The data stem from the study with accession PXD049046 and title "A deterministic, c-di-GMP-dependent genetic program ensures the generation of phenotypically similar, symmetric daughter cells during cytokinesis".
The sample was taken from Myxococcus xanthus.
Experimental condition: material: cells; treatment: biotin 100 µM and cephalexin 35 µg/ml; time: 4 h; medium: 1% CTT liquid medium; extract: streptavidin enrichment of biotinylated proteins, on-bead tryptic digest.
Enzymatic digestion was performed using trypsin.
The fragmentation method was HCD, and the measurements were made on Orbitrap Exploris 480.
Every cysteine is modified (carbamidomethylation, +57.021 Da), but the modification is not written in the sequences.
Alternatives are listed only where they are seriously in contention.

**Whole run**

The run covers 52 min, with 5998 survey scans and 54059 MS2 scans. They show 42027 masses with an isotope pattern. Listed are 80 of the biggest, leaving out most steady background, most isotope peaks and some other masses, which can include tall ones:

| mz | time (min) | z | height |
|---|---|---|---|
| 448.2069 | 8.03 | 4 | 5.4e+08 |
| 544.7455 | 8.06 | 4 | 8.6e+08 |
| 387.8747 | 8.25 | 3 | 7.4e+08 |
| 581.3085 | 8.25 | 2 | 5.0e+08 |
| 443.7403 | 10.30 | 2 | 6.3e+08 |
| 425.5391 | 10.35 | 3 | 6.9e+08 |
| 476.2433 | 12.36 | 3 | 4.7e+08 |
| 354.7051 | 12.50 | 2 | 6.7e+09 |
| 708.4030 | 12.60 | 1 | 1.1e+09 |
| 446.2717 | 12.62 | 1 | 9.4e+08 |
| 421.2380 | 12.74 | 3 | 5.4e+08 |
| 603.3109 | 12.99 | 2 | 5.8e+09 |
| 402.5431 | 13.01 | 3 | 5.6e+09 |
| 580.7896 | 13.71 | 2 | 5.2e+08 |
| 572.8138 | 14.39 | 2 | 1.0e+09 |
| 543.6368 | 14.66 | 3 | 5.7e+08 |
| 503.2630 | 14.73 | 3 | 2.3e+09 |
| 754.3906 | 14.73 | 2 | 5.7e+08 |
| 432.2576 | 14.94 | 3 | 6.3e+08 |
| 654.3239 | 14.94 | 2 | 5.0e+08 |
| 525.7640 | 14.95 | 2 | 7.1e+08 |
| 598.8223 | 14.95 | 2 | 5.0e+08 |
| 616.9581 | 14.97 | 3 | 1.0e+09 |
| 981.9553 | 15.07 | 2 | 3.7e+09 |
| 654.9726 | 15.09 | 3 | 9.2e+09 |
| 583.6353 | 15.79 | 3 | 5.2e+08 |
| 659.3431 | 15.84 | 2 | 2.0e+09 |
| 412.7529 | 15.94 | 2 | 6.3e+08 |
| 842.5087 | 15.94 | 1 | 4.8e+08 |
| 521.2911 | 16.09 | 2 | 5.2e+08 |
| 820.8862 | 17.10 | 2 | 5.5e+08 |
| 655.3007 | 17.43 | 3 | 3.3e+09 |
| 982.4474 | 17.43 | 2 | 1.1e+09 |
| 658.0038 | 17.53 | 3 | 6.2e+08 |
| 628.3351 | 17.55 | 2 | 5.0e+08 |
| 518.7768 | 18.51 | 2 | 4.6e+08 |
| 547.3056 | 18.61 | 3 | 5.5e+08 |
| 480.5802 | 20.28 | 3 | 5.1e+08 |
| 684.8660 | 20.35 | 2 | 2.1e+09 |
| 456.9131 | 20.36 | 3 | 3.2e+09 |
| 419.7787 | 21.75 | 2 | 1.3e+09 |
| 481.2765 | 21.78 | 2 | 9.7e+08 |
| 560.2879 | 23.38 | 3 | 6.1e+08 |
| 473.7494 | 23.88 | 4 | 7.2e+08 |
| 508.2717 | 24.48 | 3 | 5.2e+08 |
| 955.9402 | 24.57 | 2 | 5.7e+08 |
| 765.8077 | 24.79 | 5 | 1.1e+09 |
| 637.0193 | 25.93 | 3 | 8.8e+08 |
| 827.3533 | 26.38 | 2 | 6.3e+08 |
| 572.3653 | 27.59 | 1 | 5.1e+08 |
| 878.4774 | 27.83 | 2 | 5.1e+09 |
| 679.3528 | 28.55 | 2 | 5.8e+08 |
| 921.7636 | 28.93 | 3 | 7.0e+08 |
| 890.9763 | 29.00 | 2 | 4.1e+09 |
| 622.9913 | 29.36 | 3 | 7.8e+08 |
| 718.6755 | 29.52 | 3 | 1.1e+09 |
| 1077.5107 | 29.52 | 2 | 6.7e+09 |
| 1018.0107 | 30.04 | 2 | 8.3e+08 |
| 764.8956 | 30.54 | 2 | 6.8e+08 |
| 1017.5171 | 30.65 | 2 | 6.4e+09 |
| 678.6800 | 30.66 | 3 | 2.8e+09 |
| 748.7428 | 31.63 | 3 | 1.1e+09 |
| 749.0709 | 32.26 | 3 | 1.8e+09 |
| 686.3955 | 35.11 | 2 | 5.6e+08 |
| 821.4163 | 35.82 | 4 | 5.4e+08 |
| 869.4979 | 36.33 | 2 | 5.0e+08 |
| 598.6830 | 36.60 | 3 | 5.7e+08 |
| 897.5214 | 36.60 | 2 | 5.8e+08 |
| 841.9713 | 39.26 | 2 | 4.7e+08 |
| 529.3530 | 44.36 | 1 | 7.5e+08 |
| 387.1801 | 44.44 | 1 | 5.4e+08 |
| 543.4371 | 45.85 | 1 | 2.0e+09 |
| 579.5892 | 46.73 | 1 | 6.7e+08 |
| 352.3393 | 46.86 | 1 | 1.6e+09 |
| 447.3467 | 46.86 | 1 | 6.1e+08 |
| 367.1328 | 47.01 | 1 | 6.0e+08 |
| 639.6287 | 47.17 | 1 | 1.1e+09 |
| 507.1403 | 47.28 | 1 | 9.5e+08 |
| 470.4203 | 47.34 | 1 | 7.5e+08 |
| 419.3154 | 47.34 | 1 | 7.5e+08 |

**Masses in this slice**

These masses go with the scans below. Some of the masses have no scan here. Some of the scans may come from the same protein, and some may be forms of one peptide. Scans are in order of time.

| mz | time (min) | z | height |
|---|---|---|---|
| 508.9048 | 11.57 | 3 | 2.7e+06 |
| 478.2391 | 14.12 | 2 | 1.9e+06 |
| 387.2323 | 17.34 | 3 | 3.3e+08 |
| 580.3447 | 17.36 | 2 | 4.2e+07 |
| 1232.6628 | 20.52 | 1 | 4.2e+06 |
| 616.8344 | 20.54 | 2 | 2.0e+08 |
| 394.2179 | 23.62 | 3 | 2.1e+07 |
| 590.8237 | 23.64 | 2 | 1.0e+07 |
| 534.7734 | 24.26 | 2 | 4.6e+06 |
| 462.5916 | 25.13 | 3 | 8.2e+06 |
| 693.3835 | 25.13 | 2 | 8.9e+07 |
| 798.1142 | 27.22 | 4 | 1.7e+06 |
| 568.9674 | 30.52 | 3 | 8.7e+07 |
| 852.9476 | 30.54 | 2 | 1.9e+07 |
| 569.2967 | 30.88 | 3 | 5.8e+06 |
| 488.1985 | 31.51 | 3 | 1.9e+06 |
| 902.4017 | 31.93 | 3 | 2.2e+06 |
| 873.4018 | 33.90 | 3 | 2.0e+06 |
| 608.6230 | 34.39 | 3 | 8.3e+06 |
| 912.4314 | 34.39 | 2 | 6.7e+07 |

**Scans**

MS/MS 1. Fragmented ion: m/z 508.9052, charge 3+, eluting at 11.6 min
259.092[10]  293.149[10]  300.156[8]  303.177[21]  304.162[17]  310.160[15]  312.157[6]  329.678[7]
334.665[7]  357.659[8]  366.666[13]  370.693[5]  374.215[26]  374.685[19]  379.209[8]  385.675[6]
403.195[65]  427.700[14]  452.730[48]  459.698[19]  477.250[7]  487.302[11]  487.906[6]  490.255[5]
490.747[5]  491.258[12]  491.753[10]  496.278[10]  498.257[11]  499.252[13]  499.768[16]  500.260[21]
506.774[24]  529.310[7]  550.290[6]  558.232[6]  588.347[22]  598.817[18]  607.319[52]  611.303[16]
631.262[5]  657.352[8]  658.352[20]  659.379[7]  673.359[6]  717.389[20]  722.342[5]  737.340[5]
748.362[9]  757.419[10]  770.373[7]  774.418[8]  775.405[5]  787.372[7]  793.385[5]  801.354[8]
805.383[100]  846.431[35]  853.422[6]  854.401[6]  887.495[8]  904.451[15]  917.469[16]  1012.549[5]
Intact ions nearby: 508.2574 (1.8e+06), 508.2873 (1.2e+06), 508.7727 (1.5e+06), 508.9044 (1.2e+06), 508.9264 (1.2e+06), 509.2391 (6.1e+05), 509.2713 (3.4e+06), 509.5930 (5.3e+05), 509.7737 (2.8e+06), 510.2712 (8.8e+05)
Matched peaks:
| m/z | ion |
|---|---|
| 607.319 | y5 |
| 304.162 | y5++ |
| 722.342 | y6 |
| 793.385 | y7 |
| 498.257 | b4 |
| 293.149 | b5++ |
| 366.666 | b6++ |
| 459.698 | b8++ |
| 357.659 | b6-H2O++ |
Candidate: FRGHSM(ox)ADPATYR
Reliability: 90%
Runners-up: none close
Another precursor seems to contribute: VAEETLGAAR (2+, m/z 508.77): b3 300.156, y4 374.215, y5 487.302, y6 588.347, y7 717.389, y8 846.431, y9 917.469

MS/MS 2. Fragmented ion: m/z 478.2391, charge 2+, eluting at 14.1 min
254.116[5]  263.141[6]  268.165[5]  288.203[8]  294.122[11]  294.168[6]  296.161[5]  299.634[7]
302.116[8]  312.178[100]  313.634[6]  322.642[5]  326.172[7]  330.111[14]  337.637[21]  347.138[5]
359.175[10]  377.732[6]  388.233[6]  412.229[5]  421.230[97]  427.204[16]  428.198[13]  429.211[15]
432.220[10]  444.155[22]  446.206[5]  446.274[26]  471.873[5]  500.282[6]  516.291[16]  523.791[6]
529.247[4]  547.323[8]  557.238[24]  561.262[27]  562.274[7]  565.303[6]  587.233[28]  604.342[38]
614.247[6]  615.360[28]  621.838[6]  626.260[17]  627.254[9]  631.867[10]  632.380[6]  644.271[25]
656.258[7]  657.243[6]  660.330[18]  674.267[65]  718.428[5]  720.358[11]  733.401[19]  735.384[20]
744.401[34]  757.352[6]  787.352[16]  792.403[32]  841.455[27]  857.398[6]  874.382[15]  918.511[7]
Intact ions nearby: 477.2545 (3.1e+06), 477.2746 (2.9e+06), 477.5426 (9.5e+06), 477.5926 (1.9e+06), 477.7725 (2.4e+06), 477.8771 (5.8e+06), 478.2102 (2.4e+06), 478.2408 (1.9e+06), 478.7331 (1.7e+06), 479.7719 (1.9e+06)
Matched peaks:
| m/z | ion |
|---|---|
| 446.274 | y4 |
| 547.323 | y5 |
| 604.342 | y6 |
| 735.384 | y7 |
| 792.403 | y8 |
Candidate: YGMGTAISR
Reliability: 90%
Runners-up: none close

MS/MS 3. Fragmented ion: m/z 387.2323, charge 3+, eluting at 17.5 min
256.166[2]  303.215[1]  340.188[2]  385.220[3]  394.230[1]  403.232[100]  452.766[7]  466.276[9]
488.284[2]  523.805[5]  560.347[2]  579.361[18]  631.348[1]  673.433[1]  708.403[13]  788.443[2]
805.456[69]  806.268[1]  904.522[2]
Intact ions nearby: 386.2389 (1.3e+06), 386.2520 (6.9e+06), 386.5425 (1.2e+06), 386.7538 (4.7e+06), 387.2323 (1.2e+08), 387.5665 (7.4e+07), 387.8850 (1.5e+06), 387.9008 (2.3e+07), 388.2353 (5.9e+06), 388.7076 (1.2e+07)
Matched peaks:
| m/z | ion |
|---|---|
| 303.215 | y2 |
| 466.276 | y3 |
| 579.361 | y4 |
| 708.403 | y5 |
| 805.456 | y6 |
| 403.232 | y6++ |
| 904.522 | y7 |
| 452.766 | y7++ |
| 488.284 | y8++ |
| 523.805 | y9++ |
| 256.166 | b3 |
| 394.230 | y6-H2O++ |
| 340.188 | internal-PEI |
| 631.348 | internal-PEIYK |
Candidate: IAAVPEIYKR
Reliability: 99%
Runners-up: none close

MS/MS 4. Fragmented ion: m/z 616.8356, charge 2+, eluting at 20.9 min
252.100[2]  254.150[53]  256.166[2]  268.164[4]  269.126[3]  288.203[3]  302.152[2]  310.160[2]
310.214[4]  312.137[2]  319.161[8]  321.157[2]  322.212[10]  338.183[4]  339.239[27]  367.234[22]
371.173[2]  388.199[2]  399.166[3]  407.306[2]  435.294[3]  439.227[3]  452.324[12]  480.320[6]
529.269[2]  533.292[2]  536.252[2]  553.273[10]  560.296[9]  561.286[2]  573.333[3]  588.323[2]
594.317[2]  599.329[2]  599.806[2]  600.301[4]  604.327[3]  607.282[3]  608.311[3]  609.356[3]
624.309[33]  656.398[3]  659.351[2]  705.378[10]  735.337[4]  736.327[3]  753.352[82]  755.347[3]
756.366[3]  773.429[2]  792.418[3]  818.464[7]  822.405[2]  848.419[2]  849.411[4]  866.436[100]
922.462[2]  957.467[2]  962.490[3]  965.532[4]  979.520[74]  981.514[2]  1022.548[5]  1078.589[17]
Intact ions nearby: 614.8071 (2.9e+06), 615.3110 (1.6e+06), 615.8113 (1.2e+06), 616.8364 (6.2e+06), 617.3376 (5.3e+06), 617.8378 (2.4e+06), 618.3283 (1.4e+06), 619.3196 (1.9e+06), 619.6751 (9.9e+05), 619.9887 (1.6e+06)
Matched peaks:
| m/z | ion |
|---|---|
| 338.183 | y2 |
| 439.227 | y3 |
| 553.273 | y4 |
| 624.309 | y5 |
| 753.352 | y6 |
| 866.436 | y7 |
| 979.520 | y8 |
| 1078.589 | y9 |
| 588.323 | y10++ |
| 254.150 | b3 |
| 367.234 | b4 |
| 480.320 | b5 |
| 609.356 | b6 |
| 321.157 | y2-NH3 |
| 607.282 | y5-NH3 |
| 735.337 | y6-H2O |
| 736.327 | y6-NH3 |
| 848.419 | y7-H2O |
| 849.411 | y7-NH3 |
| 962.490 | y8-NH3 |
| 339.239 | a4 |
| 452.324 | a5 |
| 310.214 | internal-PVL |
Candidate: GPVLLEANTYR
Reliability: 99%
Runners-up: none close

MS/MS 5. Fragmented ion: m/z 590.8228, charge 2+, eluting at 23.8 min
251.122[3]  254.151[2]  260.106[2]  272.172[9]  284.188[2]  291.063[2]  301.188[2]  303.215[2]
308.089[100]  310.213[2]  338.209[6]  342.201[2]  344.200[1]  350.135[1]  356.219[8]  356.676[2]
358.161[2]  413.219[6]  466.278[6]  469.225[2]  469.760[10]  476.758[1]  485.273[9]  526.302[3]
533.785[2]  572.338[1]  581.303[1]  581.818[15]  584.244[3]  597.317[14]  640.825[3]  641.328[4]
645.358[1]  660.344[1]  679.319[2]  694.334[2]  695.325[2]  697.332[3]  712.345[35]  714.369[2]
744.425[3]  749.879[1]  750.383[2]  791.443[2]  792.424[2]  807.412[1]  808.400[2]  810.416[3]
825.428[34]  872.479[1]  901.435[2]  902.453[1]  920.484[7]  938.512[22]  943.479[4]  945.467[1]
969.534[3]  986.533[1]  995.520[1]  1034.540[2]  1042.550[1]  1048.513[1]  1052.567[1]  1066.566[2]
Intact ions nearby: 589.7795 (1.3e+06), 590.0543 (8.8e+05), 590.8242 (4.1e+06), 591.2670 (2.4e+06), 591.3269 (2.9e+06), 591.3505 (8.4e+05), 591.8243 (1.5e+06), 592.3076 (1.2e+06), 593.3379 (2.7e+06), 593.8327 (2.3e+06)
Matched peaks:
| m/z | ion |
|---|---|
| 303.215 | y2 |
| 466.278 | y3 |
| 597.317 | y4 |
| 712.345 | y5 |
| 356.676 | y5++ |
| 825.428 | y6 |
| 413.219 | y6++ |
| 938.512 | y7 |
| 469.760 | y7++ |
| 526.302 | y8++ |
| 356.219 | b3 |
| 1034.540 | b8 |
| 694.334 | y5-H2O |
| 695.325 | y5-NH3 |
| 807.412 | y6-H2O |
| 808.400 | y6-NH3 |
| 338.209 | b3-H2O |
| 581.818 | prec-H2O++ |
| 342.201 | internal-LLD |
Candidate: ELLLDMYRK
Reliability: 99%
Runners-up: none close

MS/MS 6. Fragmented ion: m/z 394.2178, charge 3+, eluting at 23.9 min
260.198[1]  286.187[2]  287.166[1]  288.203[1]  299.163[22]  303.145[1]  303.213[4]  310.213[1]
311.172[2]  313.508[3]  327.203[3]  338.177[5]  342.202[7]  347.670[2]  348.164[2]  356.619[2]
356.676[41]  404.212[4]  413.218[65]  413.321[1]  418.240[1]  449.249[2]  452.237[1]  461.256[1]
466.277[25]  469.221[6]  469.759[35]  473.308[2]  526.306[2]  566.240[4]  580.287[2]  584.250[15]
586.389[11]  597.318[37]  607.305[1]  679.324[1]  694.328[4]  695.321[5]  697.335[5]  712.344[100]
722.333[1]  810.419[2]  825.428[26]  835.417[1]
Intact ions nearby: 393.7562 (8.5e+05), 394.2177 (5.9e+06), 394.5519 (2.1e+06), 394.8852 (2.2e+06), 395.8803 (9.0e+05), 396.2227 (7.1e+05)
The same neutral mass as scan 5, in a different charge state and at about the same time. Recurring here: that scan's y3, y4, y5, y5++, y6, y6++, y7++ and y8++.
Matched peaks:
| m/z | ion |
|---|---|
| 303.213 | y2 |
| 466.277 | y3 |
| 597.318 | y4 |
| 299.163 | y4++ |
| 712.344 | y5 |
| 356.676 | y5++ |
| 825.428 | y6 |
| 413.218 | y6++ |
| 469.759 | y7++ |
| 313.508 | y7+++ |
| 526.306 | y8++ |
| 286.187 | y2-NH3 |
| 449.249 | y3-NH3 |
| 580.287 | y4-NH3 |
| 694.328 | y5-H2O |
| 695.321 | y5-NH3 |
| 347.670 | y5-H2O++ |
| 348.164 | y5-NH3++ |
| 404.212 | y6-H2O++ |
| 342.202 | internal-LLD |
| 566.240 | internal-DMYR |
Candidate: ELLLDMYRK
Reliability: 99%
Runners-up: none close

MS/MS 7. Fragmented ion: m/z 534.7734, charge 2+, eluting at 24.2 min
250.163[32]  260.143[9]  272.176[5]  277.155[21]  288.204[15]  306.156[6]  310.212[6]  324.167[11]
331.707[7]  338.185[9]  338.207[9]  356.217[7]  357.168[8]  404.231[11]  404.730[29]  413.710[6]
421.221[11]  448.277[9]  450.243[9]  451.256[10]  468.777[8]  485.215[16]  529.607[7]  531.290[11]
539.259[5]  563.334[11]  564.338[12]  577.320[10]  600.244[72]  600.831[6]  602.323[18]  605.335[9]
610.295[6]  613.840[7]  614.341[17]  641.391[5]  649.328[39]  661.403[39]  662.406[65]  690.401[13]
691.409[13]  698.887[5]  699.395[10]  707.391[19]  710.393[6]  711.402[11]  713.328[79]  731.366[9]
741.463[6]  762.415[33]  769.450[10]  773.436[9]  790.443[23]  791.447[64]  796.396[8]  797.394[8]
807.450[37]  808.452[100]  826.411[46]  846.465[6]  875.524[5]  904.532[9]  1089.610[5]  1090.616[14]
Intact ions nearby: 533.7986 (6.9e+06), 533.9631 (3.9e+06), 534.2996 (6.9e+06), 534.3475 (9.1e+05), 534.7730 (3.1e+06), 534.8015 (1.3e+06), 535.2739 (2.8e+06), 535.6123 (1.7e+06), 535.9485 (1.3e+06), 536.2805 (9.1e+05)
Against scan 5, the neutral mass is about 112.10 Da lighter. Shared peaks include scan 5's b3. Moved by the same mass, divided by the ion's charge: that scan's y4 to 485.215 (y3 here), y5 to 600.244 (y4 here), y6 to 713.328 (y5 here), y6++ to 357.168 (y5++ here), y7 to 826.411 (y6 here).
Matched peaks:
| m/z | ion |
|---|---|
| 338.185 | y2 |
| 485.215 | y3 |
| 600.244 | y4 |
| 713.328 | y5 |
| 357.168 | y5++ |
| 826.411 | y6 |
| 413.710 | y6++ |
| 356.217 | b3 |
| 731.366 | b6 |
| 421.221 | y3-CH4SO |
| 649.328 | y5-CH4SO |
| 762.415 | y6-CH4SO |
| 338.207 | b3-H2O |
Candidate: ELLLDM(ox)YR
Reliability: 99%
Runners-up: none close
Another precursor seems to contribute: SVSVHSQAIIESLTK (3+, m/z 533.63): y4 448.277, y5 577.320, y6 690.401, b8 796.396, y10 1089.610

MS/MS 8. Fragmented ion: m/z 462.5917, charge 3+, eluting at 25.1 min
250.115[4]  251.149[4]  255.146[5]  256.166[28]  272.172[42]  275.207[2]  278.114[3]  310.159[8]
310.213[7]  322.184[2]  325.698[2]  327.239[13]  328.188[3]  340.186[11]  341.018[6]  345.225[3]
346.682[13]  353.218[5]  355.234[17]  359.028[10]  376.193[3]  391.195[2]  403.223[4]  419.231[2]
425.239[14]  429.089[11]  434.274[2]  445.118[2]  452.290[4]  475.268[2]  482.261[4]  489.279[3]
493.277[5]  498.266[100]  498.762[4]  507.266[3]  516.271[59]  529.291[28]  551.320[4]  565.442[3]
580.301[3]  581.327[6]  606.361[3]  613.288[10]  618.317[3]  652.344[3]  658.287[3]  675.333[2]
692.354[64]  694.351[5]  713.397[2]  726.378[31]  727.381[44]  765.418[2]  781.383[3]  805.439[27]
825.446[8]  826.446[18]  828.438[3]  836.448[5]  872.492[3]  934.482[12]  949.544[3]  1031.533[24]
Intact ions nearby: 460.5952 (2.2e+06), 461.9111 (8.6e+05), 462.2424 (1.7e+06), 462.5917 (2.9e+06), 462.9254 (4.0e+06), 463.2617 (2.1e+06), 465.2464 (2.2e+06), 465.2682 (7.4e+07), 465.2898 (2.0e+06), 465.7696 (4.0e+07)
Compared with scan 3, the neutral mass is about 226.08 Da heavier. Recurring here: scan 3's b3. Moved by the same mass: scan 3's y2 to 529.291, y3 to 692.354, y4 to 805.439, y5 to 934.482, y6 to 1031.533.
Matched peaks:
| m/z | ion |
|---|---|
| 529.291 | y2 |
| 692.354 | y3 |
| 346.682 | y3++ |
| 805.439 | y4 |
| 403.223 | y4++ |
| 934.482 | y5 |
| 1031.533 | y6 |
| 516.271 | y6++ |
| 256.166 | b3 |
| 355.234 | b4 |
| 452.290 | b5 |
| 581.327 | b6 |
| 675.333 | y3-NH3 |
| 507.266 | y6-H2O++ |
| 434.274 | b5-H2O |
| 327.239 | a4 |
| 340.186 | internal-PEI |
Candidate: IAAVPEIYK(bio)R
Reliability: 90%
Runners-up: none close

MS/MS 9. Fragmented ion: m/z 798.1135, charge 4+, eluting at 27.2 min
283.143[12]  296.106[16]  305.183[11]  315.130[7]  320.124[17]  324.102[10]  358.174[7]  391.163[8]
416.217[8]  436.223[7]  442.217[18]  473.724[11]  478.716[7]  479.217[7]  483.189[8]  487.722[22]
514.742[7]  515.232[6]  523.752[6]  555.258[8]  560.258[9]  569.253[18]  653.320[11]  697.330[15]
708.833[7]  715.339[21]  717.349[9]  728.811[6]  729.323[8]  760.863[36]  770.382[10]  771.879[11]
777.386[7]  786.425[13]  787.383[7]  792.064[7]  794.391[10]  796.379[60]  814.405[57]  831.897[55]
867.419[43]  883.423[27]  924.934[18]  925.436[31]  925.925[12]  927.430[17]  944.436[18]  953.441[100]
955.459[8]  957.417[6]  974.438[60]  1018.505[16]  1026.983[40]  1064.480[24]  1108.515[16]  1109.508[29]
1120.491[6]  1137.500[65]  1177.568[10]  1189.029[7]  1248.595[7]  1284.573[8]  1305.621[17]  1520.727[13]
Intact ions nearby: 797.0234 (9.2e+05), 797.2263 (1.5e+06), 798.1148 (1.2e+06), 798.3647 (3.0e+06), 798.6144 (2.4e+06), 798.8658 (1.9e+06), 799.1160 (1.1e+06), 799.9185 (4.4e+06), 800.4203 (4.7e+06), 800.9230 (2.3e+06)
Matched peaks:
| m/z | ion |
|---|---|
| 305.183 | y3 |
| 436.223 | y4 |
| 697.330 | y6 |
| 927.430 | y8 |
| 1064.480 | y9 |
| 1177.568 | y10 |
| 1248.595 | y11 |
| 1305.621 | y12 |
| 653.320 | y12++ |
| 717.349 | y13++ |
| 1520.727 | y14 |
| 760.863 | y14++ |
| 796.379 | y15++ |
| 831.897 | y16++ |
| 867.419 | y17++ |
| 924.934 | y18++ |
| 953.441 | y19++ |
| 1026.983 | y20++ |
| 1108.515 | y21++ |
| 944.436 | y26+++ |
| 715.339 | b6 |
| 358.174 | b6++ |
| 814.405 | b7 |
| 974.438 | b8 |
| 487.722 | b8++ |
| 1137.500 | b9 |
| 569.253 | b9++ |
| 1284.573 | b10 |
| 728.811 | b12++ |
| 708.833 | y13-NH3++ |
| 787.383 | y15-H2O++ |
| 957.417 | b8-NH3 |
| 478.716 | b8-H2O++ |
| 479.217 | b8-NH3++ |
| 1120.491 | b9-NH3 |
| 560.258 | b9-H2O++ |
| 1109.508 | a9 |
| 296.106 | internal-CY-CO |
| 315.130 | internal-GDAA |
| 320.124 | internal-FGD |
| 324.102 | internal-CY |
| 391.163 | internal-FGDA |
| 483.189 | internal-YFGD |
| 925.436 | y18++ M+1 |
Candidate: NEDRVTVCYFGDAAASQGALHETFNMASK
Reliability: 99%
Runners-up: none close

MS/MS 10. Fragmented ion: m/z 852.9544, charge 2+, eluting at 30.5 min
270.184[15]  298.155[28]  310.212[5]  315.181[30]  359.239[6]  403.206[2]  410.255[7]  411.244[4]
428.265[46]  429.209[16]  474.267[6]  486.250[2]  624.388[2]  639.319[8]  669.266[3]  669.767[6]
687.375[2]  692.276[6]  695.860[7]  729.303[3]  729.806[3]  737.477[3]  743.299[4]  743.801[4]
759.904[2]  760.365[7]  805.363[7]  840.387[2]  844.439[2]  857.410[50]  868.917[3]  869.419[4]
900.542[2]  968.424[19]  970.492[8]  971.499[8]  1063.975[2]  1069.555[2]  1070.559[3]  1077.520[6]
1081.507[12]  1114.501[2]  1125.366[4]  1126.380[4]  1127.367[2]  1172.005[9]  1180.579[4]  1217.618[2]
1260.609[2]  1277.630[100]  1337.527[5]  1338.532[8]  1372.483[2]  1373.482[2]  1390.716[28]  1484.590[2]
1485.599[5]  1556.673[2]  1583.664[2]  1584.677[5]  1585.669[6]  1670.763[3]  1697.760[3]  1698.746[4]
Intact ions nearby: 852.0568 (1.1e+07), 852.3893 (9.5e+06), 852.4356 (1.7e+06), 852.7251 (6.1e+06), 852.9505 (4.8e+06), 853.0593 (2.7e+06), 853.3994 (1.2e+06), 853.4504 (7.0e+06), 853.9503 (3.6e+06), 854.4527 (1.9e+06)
Matched peaks:
| m/z | ion |
|---|---|
| 403.206 | y3 |
| 692.276 | y5 |
| 805.363 | y6 |
| 968.424 | y7 |
| 1081.507 | y8 |
| 1180.579 | y9 |
| 1277.630 | y10 |
| 639.319 | y10++ |
| 1390.716 | y11 |
| 695.860 | y11++ |
| 759.904 | y12++ |
| 315.181 | b2 |
| 428.265 | b3 |
| 624.388 | b5 |
| 737.477 | b6 |
| 900.542 | b7 |
| 1260.609 | y10-NH3 |
| 298.155 | b2-NH3 |
| 410.255 | b3-H2O |
| 411.244 | b3-NH3 |
| 844.439 | prec-NH3++ |
| 310.212 | internal-LPV |
Candidate: WKLPVIYICENNR
Reliability: 90%
Runners-up: none close

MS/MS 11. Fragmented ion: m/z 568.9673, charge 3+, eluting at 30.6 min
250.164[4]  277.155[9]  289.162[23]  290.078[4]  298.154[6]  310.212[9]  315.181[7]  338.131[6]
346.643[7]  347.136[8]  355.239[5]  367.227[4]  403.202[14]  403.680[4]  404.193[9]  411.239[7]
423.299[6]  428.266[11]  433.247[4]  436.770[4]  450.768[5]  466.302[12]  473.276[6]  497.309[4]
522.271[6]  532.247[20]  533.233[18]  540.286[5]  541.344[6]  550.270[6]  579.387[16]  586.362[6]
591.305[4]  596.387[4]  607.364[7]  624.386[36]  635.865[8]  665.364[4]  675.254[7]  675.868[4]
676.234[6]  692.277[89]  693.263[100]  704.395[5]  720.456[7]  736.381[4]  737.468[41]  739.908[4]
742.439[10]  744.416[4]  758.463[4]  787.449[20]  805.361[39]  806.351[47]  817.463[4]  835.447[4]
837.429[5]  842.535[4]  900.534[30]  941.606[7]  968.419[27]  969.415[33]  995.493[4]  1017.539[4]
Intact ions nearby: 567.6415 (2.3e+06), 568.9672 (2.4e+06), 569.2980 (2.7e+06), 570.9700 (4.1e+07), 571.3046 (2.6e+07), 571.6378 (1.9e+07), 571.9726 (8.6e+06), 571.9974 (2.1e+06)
The same neutral mass as scan 10, at another charge and at about the same time. The peaks in common include that scan's b3, b5, b6, b7, y3, y5, y6 and y7.
Matched peaks:
| m/z | ion |
|---|---|
| 289.162 | y2 |
| 403.202 | y3 |
| 532.247 | y4 |
| 692.277 | y5 |
| 346.643 | y5++ |
| 805.361 | y6 |
| 968.419 | y7 |
| 315.181 | b2 |
| 428.266 | b3 |
| 624.386 | b5 |
| 737.468 | b6 |
| 900.534 | b7 |
| 450.768 | b7++ |
| 675.254 | y5-NH3 |
| 338.131 | y5-NH3++ |
| 298.154 | b2-NH3 |
| 411.239 | b3-NH3 |
| 607.364 | b5-NH3 |
| 596.387 | a5 |
| 277.155 | internal-IY |
| 290.078 | internal-CE |
| 310.212 | internal-LPV |
| 423.299 | internal-LPVI |
| 473.276 | internal-PVIY |
| 550.270 | internal-IYIC |
| 586.362 | internal-PVIYI |
| 969.415 | y7 M+1 |
Candidate: WKLPVIYICENNR
Reliability: 99%
Runners-up: none close

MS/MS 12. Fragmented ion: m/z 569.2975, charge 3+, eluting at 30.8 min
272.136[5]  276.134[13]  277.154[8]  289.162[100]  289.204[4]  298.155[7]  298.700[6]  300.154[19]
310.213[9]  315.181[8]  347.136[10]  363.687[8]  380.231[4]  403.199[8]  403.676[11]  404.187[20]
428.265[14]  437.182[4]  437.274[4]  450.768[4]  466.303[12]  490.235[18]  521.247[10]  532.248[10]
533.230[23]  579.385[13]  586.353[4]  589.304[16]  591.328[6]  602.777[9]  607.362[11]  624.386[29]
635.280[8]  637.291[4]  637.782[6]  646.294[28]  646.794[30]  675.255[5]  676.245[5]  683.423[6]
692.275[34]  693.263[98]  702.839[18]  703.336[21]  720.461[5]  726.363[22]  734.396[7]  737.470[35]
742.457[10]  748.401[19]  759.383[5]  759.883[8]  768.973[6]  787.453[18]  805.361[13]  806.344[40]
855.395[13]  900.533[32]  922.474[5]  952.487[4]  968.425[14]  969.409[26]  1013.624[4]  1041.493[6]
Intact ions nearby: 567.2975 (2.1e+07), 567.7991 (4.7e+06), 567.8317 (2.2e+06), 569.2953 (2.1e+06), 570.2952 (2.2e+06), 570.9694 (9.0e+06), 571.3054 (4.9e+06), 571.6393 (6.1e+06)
Against scan 10, this peptide measures about 0.98 Da heavier. The peaks in common include scan 10's b2, b3, b5, b6 and b7. Moved by the same mass: that scan's y3 to 404.187, y5 to 693.263, y6 to 806.344, y7 to 969.409.
Matched peaks:
| m/z | ion |
|---|---|
| 289.162 | y2 |
| 404.187 | y3 |
| 533.230 | y4 |
| 693.263 | y5 |
| 347.136 | y5++ |
| 806.344 | y6 |
| 403.676 | y6++ |
| 969.409 | y7 |
| 315.181 | b2 |
| 428.265 | b3 |
| 624.386 | b5 |
| 737.470 | b6 |
| 900.533 | b7 |
| 450.768 | b7++ |
| 1013.624 | b8 |
| 272.136 | y2-NH3 |
| 675.255 | y5-H2O |
| 298.155 | b2-NH3 |
| 607.362 | b5-NH3 |
| 277.154 | internal-IY |
| 310.213 | internal-LPV |
| 437.182 | internal-YIC |
Candidate: WKLPVIYICEN(deam)NR
Reliability: 99%
Runners-up: none close

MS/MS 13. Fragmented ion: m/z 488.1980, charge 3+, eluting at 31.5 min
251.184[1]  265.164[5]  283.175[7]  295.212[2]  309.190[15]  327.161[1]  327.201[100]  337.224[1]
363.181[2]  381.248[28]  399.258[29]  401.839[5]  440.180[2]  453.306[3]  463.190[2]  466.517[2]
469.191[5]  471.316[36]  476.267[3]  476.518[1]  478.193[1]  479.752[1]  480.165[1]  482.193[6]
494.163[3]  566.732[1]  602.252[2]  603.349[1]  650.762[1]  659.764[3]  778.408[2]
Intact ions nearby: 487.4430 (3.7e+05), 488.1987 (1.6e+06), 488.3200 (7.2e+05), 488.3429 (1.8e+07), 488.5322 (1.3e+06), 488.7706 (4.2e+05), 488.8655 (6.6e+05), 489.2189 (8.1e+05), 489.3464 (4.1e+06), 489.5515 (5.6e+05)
Matched peaks:
| m/z | ion |
|---|---|
| 363.181 | y3 |
| 476.267 | y4 |
| 566.732 | y10++ |
| 602.252 | y11++ |
| 401.839 | y11+++ |
| 659.764 | y12++ |
| 440.180 | y12+++ |
| 469.191 | y13+++ |
| 650.762 | y12-H2O++ |
| 482.193 | prec-H2O+++ |
Candidate: GSDAGMVMAELMGR + a calcium ion in place of two protons (+37.947 Da) (site open)
Reliability: 40%
Runners-up: something unlisted [60%]

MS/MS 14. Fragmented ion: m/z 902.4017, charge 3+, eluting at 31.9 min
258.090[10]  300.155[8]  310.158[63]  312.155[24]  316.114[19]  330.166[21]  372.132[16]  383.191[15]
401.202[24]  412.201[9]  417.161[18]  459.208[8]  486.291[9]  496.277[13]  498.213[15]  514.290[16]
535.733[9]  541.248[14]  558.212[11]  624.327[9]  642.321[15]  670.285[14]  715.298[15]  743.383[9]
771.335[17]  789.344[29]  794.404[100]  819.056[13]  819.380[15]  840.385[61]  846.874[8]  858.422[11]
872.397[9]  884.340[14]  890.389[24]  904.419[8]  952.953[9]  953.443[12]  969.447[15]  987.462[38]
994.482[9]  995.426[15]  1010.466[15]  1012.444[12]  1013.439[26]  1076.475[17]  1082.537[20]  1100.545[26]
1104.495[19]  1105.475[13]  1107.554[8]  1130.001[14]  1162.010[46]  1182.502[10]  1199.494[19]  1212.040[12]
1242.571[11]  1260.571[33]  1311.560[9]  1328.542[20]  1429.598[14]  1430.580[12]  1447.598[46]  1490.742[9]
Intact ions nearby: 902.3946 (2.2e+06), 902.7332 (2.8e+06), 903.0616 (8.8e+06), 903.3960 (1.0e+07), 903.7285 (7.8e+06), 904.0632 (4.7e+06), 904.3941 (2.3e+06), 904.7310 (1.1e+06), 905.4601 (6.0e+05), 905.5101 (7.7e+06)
Matched peaks:
| m/z | ion |
|---|---|
| 884.340 | y7 |
| 1012.444 | y8 |
| 846.874 | y14++ |
| 952.953 | y16++ |
| 1010.466 | y17++ |
| 1162.010 | y20++ |
| 840.385 | y22+++ |
| 383.191 | b4 |
| 498.213 | b5 |
| 1104.495 | b21++ |
| 995.426 | y8-NH3 |
| 1130.001 | y20-CH4SO++ |
Candidate: GEPVDGMDVLAM(ox)YEAVKDAAEYCR
Reliability: 90%
Runners-up: none close

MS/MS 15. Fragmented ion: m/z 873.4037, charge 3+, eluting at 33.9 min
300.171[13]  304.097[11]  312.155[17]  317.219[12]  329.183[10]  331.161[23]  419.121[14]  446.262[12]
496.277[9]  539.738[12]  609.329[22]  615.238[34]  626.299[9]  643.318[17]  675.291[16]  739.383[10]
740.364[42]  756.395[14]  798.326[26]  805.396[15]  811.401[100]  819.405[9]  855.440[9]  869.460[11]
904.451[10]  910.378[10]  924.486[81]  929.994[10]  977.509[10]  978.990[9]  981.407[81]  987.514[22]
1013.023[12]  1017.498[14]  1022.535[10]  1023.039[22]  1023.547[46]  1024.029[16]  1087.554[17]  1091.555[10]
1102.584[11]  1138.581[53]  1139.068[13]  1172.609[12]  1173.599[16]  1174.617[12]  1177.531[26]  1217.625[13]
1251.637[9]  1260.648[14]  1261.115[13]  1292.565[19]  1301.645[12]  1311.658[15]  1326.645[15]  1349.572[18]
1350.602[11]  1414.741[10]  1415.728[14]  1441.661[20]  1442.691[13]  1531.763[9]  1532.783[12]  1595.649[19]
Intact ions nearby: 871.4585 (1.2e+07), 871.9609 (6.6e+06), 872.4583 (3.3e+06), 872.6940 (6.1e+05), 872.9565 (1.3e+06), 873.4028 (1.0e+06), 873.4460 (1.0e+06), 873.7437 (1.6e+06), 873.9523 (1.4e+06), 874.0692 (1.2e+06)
Matched peaks:
| m/z | ion |
|---|---|
| 317.219 | y3 |
| 446.262 | y4 |
| 609.329 | y5 |
| 740.364 | y6 |
| 811.401 | y7 |
| 924.486 | y8 |
| 1023.547 | y9 |
| 1138.581 | y10 |
| 1326.645 | y12 |
| 1441.661 | y13 |
| 819.405 | y15++ |
| 981.407 | b9 |
| 539.738 | b10++ |
| 1177.531 | b11 |
| 1292.565 | b12 |
| 1349.572 | b13 |
| 675.291 | b13++ |
| 1595.649 | b15 |
| 798.326 | b15++ |
| 304.097 | internal-DGM |
| 312.155 | internal-PVD |
| 419.121 | internal-DGMD |
Candidate: ASAYDMRGEPVDGMDVLAMYEAVK
Reliability: 99%
Runners-up: none close

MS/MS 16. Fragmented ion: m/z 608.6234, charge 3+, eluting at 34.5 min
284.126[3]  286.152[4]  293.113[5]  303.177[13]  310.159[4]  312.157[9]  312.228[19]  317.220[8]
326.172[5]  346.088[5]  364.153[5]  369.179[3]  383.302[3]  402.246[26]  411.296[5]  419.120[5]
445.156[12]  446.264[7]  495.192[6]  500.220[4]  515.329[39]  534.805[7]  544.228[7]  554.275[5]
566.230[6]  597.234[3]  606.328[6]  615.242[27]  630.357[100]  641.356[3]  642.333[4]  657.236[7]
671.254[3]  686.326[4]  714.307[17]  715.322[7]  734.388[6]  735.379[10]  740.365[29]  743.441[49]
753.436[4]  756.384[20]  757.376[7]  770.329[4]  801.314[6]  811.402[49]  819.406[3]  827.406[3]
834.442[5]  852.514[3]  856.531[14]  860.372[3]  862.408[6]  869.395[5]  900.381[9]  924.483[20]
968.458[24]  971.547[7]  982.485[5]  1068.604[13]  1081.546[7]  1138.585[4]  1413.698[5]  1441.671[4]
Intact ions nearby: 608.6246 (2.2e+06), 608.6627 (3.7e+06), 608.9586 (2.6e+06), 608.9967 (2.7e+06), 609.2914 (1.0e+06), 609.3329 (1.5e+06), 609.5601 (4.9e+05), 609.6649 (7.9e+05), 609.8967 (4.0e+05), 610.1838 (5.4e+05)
Against scan 15, this peptide measures about 794.34 Da lighter. The peaks in common include that scan's y3, y4, y6, y7, y8, y10, y13 and y15++. Moved by the same mass: that scan's b15 to 801.314 (b8 here).
Matched peaks:
| m/z | ion |
|---|---|
| 317.220 | y3 |
| 446.264 | y4 |
| 740.365 | y6 |
| 811.402 | y7 |
| 924.483 | y8 |
| 1138.585 | y10 |
| 1441.671 | y13 |
| 819.406 | y15++ |
| 284.126 | b3 |
| 801.314 | b8 |
| 900.381 | b9 |
Candidate: GEPVDGMDVLAMYEAVK
Reliability: 99%
Runners-up: none close
Another precursor seems to contribute: VLVVDDDPDLLDLVQR (3+, m/z 608.66): y2 303.177, b3 312.228, y3 402.246, b4 411.296, y4 515.329, y5 630.357, b6 641.356, y6 743.441, b7 756.384, y7 856.531, b9 968.458, y9 1068.604, b10 1081.546, y12 1413.698

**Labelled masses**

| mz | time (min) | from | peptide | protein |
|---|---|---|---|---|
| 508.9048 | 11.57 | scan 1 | FRGHSM(ox)ADPATYR | pdhA |
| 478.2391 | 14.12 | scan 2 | YGMGTAISR | pdhA |
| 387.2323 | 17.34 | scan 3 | IAAVPEIYKR | pdhA |
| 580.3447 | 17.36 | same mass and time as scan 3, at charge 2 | IAAVPEIYKR | pdhA |
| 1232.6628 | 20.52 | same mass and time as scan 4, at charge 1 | GPVLLEANTYR | pdhA |
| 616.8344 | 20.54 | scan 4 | GPVLLEANTYR | pdhA |
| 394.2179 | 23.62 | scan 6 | ELLLDMYRK | pdhA |
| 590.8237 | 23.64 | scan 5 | ELLLDMYRK | pdhA |
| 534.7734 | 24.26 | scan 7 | ELLLDM(ox)YR | pdhA |
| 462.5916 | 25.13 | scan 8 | IAAVPEIYK(bio)R | pdhA |
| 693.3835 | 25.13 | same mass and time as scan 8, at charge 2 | IAAVPEIYK(bio)R | pdhA |
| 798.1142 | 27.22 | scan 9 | NEDRVTVCYFGDAAASQGALHETFNMASK | pdhA |
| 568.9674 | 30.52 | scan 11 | WKLPVIYICENNR | pdhA |
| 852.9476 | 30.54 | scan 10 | WKLPVIYICENNR | pdhA |
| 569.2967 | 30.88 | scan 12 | WKLPVIYICEN(deam)NR | pdhA |
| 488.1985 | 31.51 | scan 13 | GSDAGMVMAELMGR with a calcium ion in place of two protons (+37.947 Da); the site is not settled (only a guess) | pdhA, if the peptide is right |
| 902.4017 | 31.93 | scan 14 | GEPVDGMDVLAM(ox)YEAVKDAAEYCR | pdhA |
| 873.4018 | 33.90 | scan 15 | ASAYDMRGEPVDGMDVLAMYEAVK | pdhA |
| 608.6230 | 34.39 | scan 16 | GEPVDGMDVLAMYEAVK | pdhA |
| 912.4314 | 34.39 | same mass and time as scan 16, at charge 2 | GEPVDGMDVLAMYEAVK | pdhA |

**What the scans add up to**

- Scans 1, 2, 3, 4, 5, 6, 7, 8, 9, 10, 11, 12, 14, 15 and 16: 11 peptides of Pyruvate dehydrogenase E1 component subunit alpha (pdhA, Q1D8Y8). These scans cover residues 24-32, 152-243 and 247-270 of its 389 residues. Scan 13 may belong here too.